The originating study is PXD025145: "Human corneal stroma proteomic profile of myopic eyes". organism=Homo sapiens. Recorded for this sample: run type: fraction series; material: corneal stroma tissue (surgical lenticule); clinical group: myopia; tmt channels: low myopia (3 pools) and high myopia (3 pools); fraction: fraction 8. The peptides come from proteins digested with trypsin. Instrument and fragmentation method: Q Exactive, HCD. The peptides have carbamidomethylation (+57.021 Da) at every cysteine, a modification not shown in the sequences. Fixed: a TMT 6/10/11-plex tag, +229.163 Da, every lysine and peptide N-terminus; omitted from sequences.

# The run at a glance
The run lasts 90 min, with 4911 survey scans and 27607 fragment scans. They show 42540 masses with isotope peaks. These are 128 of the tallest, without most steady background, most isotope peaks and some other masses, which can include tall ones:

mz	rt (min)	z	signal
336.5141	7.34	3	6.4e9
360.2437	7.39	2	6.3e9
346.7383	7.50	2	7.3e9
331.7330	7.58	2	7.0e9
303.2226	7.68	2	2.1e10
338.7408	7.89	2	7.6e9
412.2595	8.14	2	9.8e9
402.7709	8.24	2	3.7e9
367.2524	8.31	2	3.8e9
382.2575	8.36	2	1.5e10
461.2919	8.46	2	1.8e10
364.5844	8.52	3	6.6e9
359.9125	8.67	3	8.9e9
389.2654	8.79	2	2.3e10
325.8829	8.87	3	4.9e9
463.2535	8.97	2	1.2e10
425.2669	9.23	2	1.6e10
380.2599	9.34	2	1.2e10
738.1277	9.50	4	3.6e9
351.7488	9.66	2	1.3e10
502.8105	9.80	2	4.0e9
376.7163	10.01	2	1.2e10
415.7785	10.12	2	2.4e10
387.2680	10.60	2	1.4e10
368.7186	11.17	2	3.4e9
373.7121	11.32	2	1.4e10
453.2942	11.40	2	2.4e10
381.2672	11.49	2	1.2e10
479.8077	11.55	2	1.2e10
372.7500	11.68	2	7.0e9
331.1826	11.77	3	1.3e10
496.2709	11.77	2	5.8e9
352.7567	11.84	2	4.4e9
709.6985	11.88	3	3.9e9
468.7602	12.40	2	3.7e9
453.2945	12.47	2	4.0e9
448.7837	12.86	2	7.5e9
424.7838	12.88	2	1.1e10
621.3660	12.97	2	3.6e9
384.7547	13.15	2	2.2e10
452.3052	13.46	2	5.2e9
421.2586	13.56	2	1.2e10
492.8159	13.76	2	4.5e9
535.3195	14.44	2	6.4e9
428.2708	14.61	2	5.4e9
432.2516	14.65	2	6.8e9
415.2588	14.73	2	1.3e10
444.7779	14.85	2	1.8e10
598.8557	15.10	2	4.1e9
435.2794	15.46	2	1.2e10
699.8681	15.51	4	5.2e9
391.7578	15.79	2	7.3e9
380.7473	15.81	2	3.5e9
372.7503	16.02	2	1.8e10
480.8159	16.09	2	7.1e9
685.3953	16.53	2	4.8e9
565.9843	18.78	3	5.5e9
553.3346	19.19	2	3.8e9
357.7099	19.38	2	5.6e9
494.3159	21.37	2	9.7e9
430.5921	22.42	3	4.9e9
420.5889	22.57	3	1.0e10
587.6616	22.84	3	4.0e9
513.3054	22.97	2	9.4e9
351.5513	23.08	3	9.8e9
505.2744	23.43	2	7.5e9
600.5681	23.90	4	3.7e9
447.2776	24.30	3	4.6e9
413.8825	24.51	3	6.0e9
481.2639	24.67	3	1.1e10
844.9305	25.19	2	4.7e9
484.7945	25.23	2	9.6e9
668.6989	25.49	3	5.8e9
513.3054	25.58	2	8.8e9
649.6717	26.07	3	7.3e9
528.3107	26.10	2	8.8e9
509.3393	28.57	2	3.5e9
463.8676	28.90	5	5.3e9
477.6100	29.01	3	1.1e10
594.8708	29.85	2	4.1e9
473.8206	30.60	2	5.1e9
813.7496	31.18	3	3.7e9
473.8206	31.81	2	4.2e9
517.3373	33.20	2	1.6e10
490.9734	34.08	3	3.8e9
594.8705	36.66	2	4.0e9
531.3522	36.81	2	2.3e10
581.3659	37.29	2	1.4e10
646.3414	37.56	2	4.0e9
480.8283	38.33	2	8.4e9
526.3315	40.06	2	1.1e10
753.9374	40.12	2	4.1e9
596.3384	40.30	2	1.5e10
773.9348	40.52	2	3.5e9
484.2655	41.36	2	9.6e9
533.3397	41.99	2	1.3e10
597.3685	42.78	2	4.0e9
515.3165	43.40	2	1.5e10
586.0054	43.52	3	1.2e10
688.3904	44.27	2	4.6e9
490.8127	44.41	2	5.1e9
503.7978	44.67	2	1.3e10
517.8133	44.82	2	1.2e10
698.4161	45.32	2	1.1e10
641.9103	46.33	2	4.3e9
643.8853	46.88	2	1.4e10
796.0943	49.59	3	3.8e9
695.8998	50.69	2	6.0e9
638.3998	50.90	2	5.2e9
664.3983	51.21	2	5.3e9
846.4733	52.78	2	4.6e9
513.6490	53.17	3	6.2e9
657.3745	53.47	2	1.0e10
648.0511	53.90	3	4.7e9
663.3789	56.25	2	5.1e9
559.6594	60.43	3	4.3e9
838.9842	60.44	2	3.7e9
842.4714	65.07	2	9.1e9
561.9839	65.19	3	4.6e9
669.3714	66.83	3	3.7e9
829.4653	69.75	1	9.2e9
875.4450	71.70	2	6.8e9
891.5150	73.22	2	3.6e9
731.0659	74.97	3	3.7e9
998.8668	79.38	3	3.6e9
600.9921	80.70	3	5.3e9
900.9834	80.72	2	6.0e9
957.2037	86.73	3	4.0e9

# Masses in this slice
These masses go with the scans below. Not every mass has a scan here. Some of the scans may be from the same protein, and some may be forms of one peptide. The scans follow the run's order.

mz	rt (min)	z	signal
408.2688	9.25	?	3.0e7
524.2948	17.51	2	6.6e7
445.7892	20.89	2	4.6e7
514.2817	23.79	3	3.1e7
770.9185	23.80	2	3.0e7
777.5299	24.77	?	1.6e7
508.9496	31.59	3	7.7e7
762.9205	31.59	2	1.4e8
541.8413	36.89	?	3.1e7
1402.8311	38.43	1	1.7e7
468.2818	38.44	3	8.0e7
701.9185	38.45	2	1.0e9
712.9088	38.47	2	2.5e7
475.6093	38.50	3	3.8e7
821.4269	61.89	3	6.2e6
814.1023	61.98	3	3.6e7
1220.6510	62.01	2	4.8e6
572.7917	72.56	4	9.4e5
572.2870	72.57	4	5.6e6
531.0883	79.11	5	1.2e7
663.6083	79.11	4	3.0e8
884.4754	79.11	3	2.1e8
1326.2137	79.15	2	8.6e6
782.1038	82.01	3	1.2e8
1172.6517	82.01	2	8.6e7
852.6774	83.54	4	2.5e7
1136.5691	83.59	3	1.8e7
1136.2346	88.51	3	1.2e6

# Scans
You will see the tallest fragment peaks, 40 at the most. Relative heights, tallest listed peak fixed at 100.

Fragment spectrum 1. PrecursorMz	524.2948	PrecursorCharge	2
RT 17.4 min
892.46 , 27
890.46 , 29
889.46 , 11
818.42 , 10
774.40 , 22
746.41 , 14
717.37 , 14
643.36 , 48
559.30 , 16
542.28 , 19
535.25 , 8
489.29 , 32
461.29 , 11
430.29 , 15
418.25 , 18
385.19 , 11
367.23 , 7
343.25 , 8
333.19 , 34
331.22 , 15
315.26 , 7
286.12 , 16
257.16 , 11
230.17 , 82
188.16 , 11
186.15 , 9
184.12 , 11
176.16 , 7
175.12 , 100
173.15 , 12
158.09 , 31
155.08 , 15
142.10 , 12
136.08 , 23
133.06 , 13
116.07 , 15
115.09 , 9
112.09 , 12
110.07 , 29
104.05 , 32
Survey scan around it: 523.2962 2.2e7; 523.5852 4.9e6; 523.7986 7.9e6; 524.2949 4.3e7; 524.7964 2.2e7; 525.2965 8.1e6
Best match: TSAPGMVR - 99%
Annotation: 104.05 (immonium M) | 112.09 (immonium R-17) | 155.08 (internal PG) | 158.09 (y(1)-17) | 175.12 (y(1)) | 230.17 (tag ion) | 257.16 (y(2)-17) | 286.12 (internal PGM) | 331.22 (b(1)) | 385.19 (internal PGMV) | 418.25 (b(2)) | 461.29 (a(3)) | 489.29 (b(3)) | 542.28 (y(5)-17) | 559.30 (y(5)) | 643.36 (b(5)) | 717.37 (y(7)) | 746.41 (a(6)) | 774.40 (b(6))

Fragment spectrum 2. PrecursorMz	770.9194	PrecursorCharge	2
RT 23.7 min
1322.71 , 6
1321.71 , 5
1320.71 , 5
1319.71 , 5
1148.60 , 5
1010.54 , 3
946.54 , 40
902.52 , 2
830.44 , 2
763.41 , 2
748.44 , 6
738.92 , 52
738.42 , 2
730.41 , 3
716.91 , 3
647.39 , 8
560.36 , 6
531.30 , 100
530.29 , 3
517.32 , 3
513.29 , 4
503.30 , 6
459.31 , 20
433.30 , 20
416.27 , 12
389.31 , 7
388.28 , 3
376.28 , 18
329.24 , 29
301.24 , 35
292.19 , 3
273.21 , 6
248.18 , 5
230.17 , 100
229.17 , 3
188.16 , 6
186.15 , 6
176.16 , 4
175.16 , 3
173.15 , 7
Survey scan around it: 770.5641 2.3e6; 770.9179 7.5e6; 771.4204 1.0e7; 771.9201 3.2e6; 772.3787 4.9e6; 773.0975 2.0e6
Best match: VSDPTTSTM[Oxidation]K - 98%
Annotation: 230.17 (tag ion) | 301.24 (a(1)) | 329.24 (b(1)) | 376.28 (y(1)) | 388.28 (a(2)) | 416.27 (b(2)) | 459.31 (y(2)-64) | 503.30 (a(3)) | 513.29 (b(3)-18) | 531.30 (b(3)) | 560.36 (y(3)-64) | 647.39 (y(4)-64) | 738.92 (prec-64(2+)) | 748.44 (y(5)-64) | 830.44 (b(6)) | 946.54 (y(7)-64) | 1010.54 (y(7)) | 1148.60 (y(9)-64)

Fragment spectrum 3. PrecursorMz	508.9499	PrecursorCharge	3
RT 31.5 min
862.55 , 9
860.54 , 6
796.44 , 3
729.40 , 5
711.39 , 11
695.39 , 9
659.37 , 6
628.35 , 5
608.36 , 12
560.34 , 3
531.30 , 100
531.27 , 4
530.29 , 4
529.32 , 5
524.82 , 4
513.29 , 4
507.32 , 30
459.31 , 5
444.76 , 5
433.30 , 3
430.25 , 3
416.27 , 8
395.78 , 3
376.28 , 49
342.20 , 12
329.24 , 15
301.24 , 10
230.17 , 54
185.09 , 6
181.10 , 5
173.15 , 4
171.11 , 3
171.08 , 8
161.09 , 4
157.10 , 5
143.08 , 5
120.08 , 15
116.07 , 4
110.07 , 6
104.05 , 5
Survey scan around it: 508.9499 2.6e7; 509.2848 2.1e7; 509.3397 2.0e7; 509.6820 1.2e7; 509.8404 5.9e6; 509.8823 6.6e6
Compared with scan 2, this peptide measures about 16.00 Da lighter. The peaks in common include that scan's b(1), b(2), b(3) and y(1).
Best match: VSDPTTSTMK - 99%
Annotation: 104.05 (immonium M) | 230.17 (tag ion) | 301.24 (a(1)) | 329.24 (b(1)) | 376.28 (y(1)) | 416.27 (b(2)) | 507.32 (y(2)) | 513.29 (b(3)-18) | 531.30 (b(3)) | 608.36 (y(3)) | 628.35 (b(4)) | 695.39 (y(4)) | 711.39 (b(5)-18) | 729.40 (b(5)) | 796.44 (y(5))

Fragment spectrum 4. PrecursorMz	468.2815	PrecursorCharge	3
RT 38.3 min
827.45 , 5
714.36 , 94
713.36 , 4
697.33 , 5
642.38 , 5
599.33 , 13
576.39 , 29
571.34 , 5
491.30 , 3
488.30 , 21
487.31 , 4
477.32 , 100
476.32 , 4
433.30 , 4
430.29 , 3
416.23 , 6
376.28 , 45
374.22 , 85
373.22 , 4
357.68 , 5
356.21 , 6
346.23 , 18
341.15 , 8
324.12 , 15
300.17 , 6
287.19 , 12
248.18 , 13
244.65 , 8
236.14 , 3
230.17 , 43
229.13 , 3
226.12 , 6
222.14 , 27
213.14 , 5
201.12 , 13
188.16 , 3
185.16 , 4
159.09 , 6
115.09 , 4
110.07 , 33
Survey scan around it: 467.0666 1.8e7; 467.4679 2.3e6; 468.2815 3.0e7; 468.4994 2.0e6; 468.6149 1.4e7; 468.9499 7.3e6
Best match: GSPQDLVTK - 99%
Annotation: 201.12 (internal VT) | 226.12 (internal PQ) | 230.17 (tag ion) | 287.19 (b(1)) | 341.15 (internal PQD) | 346.23 (a(2)) | 356.21 (b(2)-18) | 374.22 (b(2)) | 376.28 (y(1)) | 477.32 (y(2)) | 571.34 (a(4)) | 576.39 (y(3)) | 599.33 (b(4)) | 697.33 (b(5)-17) | 714.36 (b(5)) | 827.45 (b(6))

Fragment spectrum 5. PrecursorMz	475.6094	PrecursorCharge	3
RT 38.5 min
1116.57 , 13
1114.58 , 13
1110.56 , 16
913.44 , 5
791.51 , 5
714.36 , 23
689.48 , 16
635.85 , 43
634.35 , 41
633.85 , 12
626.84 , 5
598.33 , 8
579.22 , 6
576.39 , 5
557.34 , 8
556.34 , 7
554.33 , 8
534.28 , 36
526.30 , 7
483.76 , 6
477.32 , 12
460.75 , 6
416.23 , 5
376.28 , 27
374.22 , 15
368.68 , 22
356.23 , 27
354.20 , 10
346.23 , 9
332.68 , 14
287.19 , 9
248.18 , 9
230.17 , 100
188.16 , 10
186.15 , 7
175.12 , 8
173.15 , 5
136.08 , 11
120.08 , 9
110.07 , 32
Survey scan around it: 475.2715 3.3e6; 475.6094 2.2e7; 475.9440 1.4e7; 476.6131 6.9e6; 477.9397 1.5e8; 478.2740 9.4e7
Compared with scan 4, the neutral mass is about 21.98 Da heavier. Shared peaks include scan 4's b(1), b(2), y(1), y(2) and y(3).
Best match: GSPQDLVTK with a sodium ion in place of a proton (+21.982 Da) (unlocalised) - 90%
Annotation: 230.17 (tag ion) | 287.19 (b(1)) | 346.23 (a(2)) | 374.22 (b(2)) | 376.28 (y(1)) | 477.32 (y(2)) | 526.30 (y(7)(2+)) | 576.39 (y(3)) | 689.48 (y(4))

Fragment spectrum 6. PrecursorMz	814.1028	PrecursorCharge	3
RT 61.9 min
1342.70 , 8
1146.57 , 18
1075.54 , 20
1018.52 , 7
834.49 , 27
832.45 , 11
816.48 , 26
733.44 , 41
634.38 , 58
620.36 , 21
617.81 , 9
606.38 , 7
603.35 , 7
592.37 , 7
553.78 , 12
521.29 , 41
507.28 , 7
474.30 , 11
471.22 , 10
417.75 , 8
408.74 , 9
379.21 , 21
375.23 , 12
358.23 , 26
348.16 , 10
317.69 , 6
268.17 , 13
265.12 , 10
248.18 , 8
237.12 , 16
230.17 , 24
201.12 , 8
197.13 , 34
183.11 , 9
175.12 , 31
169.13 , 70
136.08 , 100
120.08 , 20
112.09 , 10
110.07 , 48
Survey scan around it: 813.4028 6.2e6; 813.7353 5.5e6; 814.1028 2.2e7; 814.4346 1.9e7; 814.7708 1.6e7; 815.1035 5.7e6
Best match: QYLVTYTPVAGGETQEVTVR - 99%
Annotation: 112.09 (immonium R-17) | 136.08 (immonium Y) | 169.13 (internal PV-28) | 175.12 (y(1)) | 183.11 (internal VT-18) | 197.13 (internal PV) | 201.12 (internal VT) | 230.17 (tag ion) | 237.12 (internal TY-28) | 265.12 (internal TY) | 268.17 (internal PVA) | 358.23 (b(1)) | 375.23 (y(3)) | 474.30 (y(4)) | 521.29 (b(2)) | 603.35 (y(5)) | 606.38 (a(3)) | 634.38 (b(3)) | 733.44 (b(4)) | 816.48 (b(5)-18) | 832.45 (y(7)) | 834.49 (b(5)) | 1018.52 (y(9)) | 1075.54 (y(10)) | 1146.57 (y(11)) | 1342.70 (y(13))

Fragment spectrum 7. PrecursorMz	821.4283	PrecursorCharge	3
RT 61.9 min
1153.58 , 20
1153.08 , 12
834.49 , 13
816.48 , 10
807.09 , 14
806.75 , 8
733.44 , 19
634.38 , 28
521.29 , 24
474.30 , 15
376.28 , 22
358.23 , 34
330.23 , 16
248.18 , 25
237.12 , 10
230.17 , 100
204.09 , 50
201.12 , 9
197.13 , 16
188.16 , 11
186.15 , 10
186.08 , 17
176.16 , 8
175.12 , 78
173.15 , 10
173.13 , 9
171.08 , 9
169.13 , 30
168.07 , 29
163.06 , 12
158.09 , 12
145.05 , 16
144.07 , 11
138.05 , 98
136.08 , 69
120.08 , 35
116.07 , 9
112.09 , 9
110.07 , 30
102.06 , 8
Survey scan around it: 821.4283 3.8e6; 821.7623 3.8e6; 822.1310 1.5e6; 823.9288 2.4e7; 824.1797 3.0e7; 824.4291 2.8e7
Best match: QYLVTYTPVAGGETQEVTVR, carrying a sodium ion in place of a proton (+21.982 Da) at an undetermined site - 40% / other - 60%
Annotation: 102.06 (immonium E) | 112.09 (immonium R-17) | 136.08 (immonium Y) | 158.09 (y(1)-17) | 175.12 (y(1)) | 230.17 (tag ion) | 330.23 (a(1)) | 358.23 (b(1)) | 474.30 (y(4)) | 521.29 (b(2)) | 634.38 (b(3)) | 733.44 (b(4)) | 816.48 (b(5)-18) | 834.49 (b(5))

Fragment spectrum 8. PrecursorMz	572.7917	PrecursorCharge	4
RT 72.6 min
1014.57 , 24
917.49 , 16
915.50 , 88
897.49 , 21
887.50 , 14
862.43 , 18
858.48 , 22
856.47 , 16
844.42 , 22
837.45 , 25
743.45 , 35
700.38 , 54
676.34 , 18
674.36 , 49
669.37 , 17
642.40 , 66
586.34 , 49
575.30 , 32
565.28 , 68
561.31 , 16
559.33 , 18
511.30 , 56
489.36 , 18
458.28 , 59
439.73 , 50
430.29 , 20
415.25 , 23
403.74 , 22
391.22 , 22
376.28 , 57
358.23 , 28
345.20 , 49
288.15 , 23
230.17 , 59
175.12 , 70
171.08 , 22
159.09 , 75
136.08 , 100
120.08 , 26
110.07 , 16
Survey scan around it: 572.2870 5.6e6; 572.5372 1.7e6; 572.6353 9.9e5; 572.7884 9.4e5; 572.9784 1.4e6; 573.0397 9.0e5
Best match: DITDTSIGAYWTSAP[Oxidation]GMVR as its M+2 isotope - 60% / DITDTSIGAYWTSAPGM[Oxidation]VR as its M+2 isotope - 15% / other - 25%
Annotation for the leading candidate: 136.08 (immonium Y) | 159.09 (immonium W) | 175.12 (y(1)) | 230.17 (tag ion) | 288.15 (y(5)(2+)) | 345.20 (b(1)) | 430.29 (a(2)) | 458.28 (b(2)) | 559.33 (b(3)) | 575.30 (y(5)) | 674.36 (b(4)) | 844.42 (b(6)-18) | 862.43 (b(6))

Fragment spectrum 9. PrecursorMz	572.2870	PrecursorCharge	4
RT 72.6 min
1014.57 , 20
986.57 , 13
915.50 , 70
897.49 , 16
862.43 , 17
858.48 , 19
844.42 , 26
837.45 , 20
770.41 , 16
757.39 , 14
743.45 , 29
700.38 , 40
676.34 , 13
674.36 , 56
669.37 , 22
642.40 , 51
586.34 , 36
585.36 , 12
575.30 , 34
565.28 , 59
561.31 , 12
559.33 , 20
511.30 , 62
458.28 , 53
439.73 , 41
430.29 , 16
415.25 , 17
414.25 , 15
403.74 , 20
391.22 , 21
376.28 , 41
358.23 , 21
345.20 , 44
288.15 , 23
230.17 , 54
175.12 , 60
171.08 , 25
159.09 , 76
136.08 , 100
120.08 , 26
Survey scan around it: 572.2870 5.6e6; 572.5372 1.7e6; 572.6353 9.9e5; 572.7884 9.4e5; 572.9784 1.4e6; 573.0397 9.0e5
Best match: DITDTSIGAYWTSAPGM[Oxidation]VR - 85% / other - 15%
Annotation: 136.08 (immonium Y) | 159.09 (immonium W) | 175.12 (y(1)) | 230.17 (tag ion) | 288.15 (y(5)(2+)) | 345.20 (b(1)) | 414.25 (y(4)-64) | 430.29 (a(2)) | 458.28 (b(2)) | 511.30 (y(5)-64) | 559.33 (b(3)) | 575.30 (y(5)) | 669.37 (y(7)-64) | 674.36 (b(4)) | 757.39 (b(5)-18) | 770.41 (y(8)-64) | 844.42 (b(6)-18) | 862.43 (b(6))

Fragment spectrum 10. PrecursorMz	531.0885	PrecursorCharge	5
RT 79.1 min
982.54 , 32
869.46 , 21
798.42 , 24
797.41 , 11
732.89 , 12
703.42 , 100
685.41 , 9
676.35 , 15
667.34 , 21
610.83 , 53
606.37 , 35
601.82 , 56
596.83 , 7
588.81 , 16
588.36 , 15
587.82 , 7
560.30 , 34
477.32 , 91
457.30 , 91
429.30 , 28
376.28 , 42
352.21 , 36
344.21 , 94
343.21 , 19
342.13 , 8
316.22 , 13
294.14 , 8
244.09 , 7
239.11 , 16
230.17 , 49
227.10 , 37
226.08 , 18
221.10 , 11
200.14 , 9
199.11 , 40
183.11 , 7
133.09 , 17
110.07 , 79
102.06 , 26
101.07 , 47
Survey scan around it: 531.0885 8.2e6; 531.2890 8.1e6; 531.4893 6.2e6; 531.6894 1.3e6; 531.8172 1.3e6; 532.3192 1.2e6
Best match: NLPEDAIHTMIENLQPETK - 99%
Annotation: 101.07 (immonium Q) | 102.06 (immonium E) | 110.07 (immonium H) | 199.11 (internal PE-28) | 221.10 (internal HT-18) | 226.08 (internal EN-18) | 227.10 (internal PE) | 230.17 (tag ion) | 239.11 (internal HT) | 244.09 (internal EN) | 316.22 (a(1)) | 342.13 (internal PED) | 343.21 (y(4)-18(2+)) | 344.21 (b(1)) | 352.21 (y(4)(2+)) | 376.28 (y(1)) | 429.30 (a(2)) | 457.30 (b(2)) | 477.32 (y(2)) | 560.30 (b(8)(2+)) | 588.36 (y(3)-18) | 601.82 (b(9)-18(2+)) | 606.37 (y(3)) | 610.83 (b(9)(2+)) | 667.34 (b(10)-18(2+)) | 676.35 (b(10)(2+)) | 685.41 (y(4)-18) | 703.42 (y(4)) | 732.89 (b(11)(2+)) | 797.41 (b(12)(2+)) | 798.42 (b(5)) | 869.46 (b(6)) | 982.54 (b(7))

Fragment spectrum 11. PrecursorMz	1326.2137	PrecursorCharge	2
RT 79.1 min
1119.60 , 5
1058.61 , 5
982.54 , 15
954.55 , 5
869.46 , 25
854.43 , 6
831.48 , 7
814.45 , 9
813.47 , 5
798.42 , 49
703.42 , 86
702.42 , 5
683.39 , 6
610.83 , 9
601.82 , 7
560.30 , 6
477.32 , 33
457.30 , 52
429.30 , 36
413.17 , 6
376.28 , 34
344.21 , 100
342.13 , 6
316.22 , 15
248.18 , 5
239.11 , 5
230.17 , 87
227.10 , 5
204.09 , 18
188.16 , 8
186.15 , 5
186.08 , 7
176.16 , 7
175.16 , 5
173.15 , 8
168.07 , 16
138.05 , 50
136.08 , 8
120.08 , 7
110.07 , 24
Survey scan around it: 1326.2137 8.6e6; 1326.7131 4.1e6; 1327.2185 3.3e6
Same neutral mass as scan 10, in a different charge state and at about the same time. The peaks in common include scan 10's b(2), b(5), b(6), b(7), b(9)(2+), y(1), y(2) and y(4).
Best match: NLPEDAIHTMIENLQPETK - 99%
Annotation: 110.07 (immonium H) | 227.10 (internal PE) | 230.17 (tag ion) | 239.11 (internal HT) | 316.22 (a(1)) | 342.13 (internal PED) | 344.21 (b(1)) | 376.28 (y(1)) | 413.17 (internal PEDA) | 429.30 (a(2)) | 457.30 (b(2)) | 477.32 (y(2)) | 601.82 (b(9)-18(2+)) | 610.83 (b(9)(2+)) | 683.39 (b(4)) | 703.42 (y(4)) | 798.42 (b(5)) | 813.47 (y(5)-18) | 814.45 (y(5)-17) | 831.48 (y(5)) | 854.43 (b(13)(2+)) | 869.46 (b(6)) | 954.55 (a(7)) | 982.54 (b(7)) | 1058.61 (y(7)) | 1119.60 (b(8))

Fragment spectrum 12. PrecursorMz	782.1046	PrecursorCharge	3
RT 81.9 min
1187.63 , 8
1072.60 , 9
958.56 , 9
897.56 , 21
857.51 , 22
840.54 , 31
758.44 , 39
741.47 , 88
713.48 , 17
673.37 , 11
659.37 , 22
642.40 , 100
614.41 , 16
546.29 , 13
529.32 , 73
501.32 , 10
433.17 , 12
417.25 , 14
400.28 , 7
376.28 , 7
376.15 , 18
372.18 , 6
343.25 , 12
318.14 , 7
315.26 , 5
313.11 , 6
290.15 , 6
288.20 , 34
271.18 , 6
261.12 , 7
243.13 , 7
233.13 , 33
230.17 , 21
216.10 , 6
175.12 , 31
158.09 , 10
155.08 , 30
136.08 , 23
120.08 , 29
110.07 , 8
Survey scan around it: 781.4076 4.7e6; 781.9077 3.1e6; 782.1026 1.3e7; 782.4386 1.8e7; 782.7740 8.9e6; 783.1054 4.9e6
Best match: LGELVVGPYDNTVVLEELR - 99%
Annotation: 136.08 (immonium Y) | 155.08 (internal GP) | 158.09 (y(1)-17) | 175.12 (y(1)) | 216.10 (internal NT) | 230.17 (tag ion) | 233.13 (internal PY-28) | 243.13 (internal EL) | 261.12 (internal PY) | 271.18 (y(2)-17) | 288.20 (y(2)) | 315.26 (a(1)) | 318.14 (internal GPY) | 343.25 (b(1)) | 372.18 (internal LEE) | 376.15 (internal PYD) | 400.28 (b(2)) | 417.25 (y(3)) | 433.17 (internal GPYD) | 501.32 (a(3)) | 529.32 (b(3)) | 546.29 (y(4)) | 614.41 (a(4)) | 642.40 (b(4)) | 659.37 (y(5)) | 713.48 (a(5)) | 741.47 (b(5)) | 758.44 (y(6)) | 840.54 (b(6)) | 857.51 (y(7)) | 897.56 (b(7)) | 958.56 (y(8)) | 1072.60 (y(9)) | 1187.63 (y(10))

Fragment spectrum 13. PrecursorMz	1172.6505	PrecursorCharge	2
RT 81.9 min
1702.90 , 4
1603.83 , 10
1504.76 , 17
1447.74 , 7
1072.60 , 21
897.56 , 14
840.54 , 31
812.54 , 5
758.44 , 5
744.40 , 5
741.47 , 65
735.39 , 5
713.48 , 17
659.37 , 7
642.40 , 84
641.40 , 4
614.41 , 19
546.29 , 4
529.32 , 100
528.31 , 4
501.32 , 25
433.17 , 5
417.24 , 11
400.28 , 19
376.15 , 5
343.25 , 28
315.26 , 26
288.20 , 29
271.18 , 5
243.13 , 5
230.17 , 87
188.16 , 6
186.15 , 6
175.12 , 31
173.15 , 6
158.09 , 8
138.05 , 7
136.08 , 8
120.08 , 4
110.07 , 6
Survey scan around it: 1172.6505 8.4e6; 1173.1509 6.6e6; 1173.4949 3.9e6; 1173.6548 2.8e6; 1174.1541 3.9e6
Same neutral mass as scan 12, in a different charge state and at about the same time. The peaks in common include that scan's b(7), y(1), y(2), y(3), y(4), y(5), y(6) and y(9).
Best match: LGELVVGPYDNTVVLEELR - 99%
Annotation: 136.08 (immonium Y) | 158.09 (y(1)-17) | 175.12 (y(1)) | 230.17 (tag ion) | 243.13 (internal EL) | 271.18 (y(2)-17) | 288.20 (y(2)) | 315.26 (a(1)) | 343.25 (b(1)) | 376.15 (internal PYD) | 400.28 (b(2)) | 417.24 (y(3)) | 433.17 (internal GPYD) | 501.32 (a(3)) | 529.32 (b(3)) | 546.29 (y(4)) | 614.41 (a(4)) | 642.40 (b(4)) | 659.37 (y(5)) | 713.48 (a(5)) | 741.47 (b(5)) | 758.44 (y(6)) | 812.54 (a(6)) | 840.54 (b(6)) | 897.56 (b(7)) | 1072.60 (y(9)) | 1447.74 (y(12)) | 1504.76 (y(13)) | 1603.83 (y(14)) | 1702.90 (y(15))

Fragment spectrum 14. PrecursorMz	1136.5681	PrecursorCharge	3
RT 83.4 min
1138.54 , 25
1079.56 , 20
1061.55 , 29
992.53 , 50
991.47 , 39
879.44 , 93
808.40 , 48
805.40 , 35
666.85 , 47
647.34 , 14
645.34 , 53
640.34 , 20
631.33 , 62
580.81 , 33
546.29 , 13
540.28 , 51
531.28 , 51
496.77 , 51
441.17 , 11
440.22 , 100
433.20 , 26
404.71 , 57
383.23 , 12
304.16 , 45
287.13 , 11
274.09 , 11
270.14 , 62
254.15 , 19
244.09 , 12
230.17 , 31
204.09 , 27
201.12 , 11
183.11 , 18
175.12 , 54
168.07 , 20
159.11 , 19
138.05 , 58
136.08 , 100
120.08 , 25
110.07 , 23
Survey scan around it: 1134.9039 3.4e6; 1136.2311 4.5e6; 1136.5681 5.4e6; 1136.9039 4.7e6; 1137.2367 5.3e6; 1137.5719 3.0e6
Best match: EGTQYALSVTALYASGAGDALFGEGTTLEER as its M+1 isotope - 90%
Annotation: 120.08 (immonium F) | 136.08 (immonium Y) | 175.12 (y(1)) | 183.11 (internal LS-18) | 201.12 (internal LS) | 230.17 (tag ion) | 244.09 (internal AGD) | 287.13 (y(2)-17) | 304.16 (y(2)) | 433.20 (y(3)) | 546.29 (y(4)) | 645.34 (b(4)) | 647.34 (y(5)) | 805.40 (y(7)) | 808.40 (b(5)) | 879.44 (b(6)) | 991.47 (y(9)) | 1061.55 (b(8)-18) | 1079.56 (b(8)) | 1138.54 (y(10))

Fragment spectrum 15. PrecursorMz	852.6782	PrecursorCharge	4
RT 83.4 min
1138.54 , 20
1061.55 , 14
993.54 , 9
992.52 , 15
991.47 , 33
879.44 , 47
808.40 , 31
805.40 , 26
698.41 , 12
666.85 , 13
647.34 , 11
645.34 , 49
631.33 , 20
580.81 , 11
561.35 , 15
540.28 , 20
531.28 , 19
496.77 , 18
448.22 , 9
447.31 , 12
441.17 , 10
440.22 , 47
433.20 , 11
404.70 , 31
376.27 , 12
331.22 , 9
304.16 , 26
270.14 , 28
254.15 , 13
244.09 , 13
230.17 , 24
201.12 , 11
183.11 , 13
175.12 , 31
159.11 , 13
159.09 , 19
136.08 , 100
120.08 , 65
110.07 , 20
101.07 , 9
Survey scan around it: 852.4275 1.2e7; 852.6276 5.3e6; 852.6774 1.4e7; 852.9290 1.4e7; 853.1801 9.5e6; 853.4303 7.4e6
Best match: EGTQYALSVTALYASGAGDALFGEGTTLEER as its M+1 isotope - 90%
Annotation: 101.07 (immonium Q) | 120.08 (immonium F) | 136.08 (immonium Y) | 175.12 (y(1)) | 183.11 (internal LS-18) | 201.12 (internal LS) | 230.17 (tag ion) | 244.09 (internal AGD) | 304.16 (y(2)) | 331.22 (a(1)) | 433.20 (y(3)) | 645.34 (b(4)) | 647.34 (y(5)) | 805.40 (y(7)) | 808.40 (b(5)) | 879.44 (b(6)) | 991.47 (y(9)) | 992.52 (b(7)) | 1061.55 (b(8)-18) | 1138.54 (y(10))

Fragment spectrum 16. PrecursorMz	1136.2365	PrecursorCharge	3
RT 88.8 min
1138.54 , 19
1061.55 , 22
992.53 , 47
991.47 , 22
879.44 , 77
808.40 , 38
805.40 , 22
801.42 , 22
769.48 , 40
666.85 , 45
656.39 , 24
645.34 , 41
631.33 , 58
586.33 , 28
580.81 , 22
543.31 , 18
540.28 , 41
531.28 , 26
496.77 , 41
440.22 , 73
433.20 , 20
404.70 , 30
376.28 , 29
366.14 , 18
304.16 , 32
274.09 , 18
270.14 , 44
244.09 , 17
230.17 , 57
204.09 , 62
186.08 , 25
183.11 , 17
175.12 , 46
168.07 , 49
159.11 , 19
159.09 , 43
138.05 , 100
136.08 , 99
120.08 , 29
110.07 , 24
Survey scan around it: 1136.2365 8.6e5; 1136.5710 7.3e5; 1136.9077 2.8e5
Best match: EGTQYALSVTALYASGAGDALFGEGTTLEER - 90%
Annotation: 120.08 (immonium F) | 136.08 (immonium Y) | 175.12 (y(1)) | 230.17 (tag ion) | 244.09 (internal AGD) | 304.16 (y(2)) | 433.20 (y(3)) | 645.34 (b(4)) | 805.40 (y(7)) | 808.40 (b(5)) | 879.44 (b(6)) | 991.47 (y(9)) | 992.53 (b(7)) | 1061.55 (b(8)-18) | 1138.54 (y(10))

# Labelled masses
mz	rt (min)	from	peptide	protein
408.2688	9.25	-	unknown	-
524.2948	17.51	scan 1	TSAPGMVR	COL12A1
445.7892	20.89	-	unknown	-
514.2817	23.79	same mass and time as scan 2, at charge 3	VSDPTTSTM[Oxidation]K	COL12A1
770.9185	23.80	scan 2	VSDPTTSTM[Oxidation]K	COL12A1
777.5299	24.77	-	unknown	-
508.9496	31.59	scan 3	VSDPTTSTMK	COL12A1
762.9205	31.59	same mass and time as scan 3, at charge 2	VSDPTTSTMK	COL12A1
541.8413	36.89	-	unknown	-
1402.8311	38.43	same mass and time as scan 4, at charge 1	GSPQDLVTK	COL12A1
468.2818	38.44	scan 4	GSPQDLVTK	COL12A1
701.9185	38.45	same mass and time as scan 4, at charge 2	GSPQDLVTK	COL12A1
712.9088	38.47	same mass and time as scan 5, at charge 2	GSPQDLVTK + a sodium ion in place of a proton (+21.982 Da) (site open)	COL12A1
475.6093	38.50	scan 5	GSPQDLVTK and a sodium ion in place of a proton (+21.982 Da), position not fixed by the fragments	COL12A1
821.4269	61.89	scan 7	QYLVTYTPVAGGETQEVTVR, carrying a sodium ion in place of a proton (+21.982 Da) at an undetermined site (only a guess)	COL12A1, if the peptide is right
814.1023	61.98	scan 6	QYLVTYTPVAGGETQEVTVR	COL12A1
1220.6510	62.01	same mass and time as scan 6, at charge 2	QYLVTYTPVAGGETQEVTVR	COL12A1
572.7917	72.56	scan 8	DITDTSIGAYWTSAP[Oxidation]GMVR as its M+2 isotope (uncertain)	COL12A1, if the peptide is right
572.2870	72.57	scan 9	DITDTSIGAYWTSAPGM[Oxidation]VR	COL12A1
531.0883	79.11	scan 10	NLPEDAIHTMIENLQPETK	COL12A1
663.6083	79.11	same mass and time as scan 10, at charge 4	NLPEDAIHTMIENLQPETK	COL12A1
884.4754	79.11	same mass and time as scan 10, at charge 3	NLPEDAIHTMIENLQPETK	COL12A1
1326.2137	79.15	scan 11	NLPEDAIHTMIENLQPETK	COL12A1
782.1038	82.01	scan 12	LGELVVGPYDNTVVLEELR	COL12A1
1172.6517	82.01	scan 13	LGELVVGPYDNTVVLEELR	COL12A1
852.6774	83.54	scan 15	EGTQYALSVTALYASGAGDALFGEGTTLEER as its M+1 isotope	COL12A1
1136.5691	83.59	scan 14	EGTQYALSVTALYASGAGDALFGEGTTLEER as its M+1 isotope	COL12A1
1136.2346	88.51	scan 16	EGTQYALSVTALYASGAGDALFGEGTTLEER	COL12A1

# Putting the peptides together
- Scans 1, 2, 3, 4, 5, 6, 9, 10, 11, 12, 13, 14, 15 and 16: 8 peptides of Collagen alpha-1(XII) chain (COL12A1, Q99715). These scans cover residues 822-831, 843-862, 875-933, 952-970 and 1130-1148 of its 3063 residues. Scans 7 and 8 may belong here too.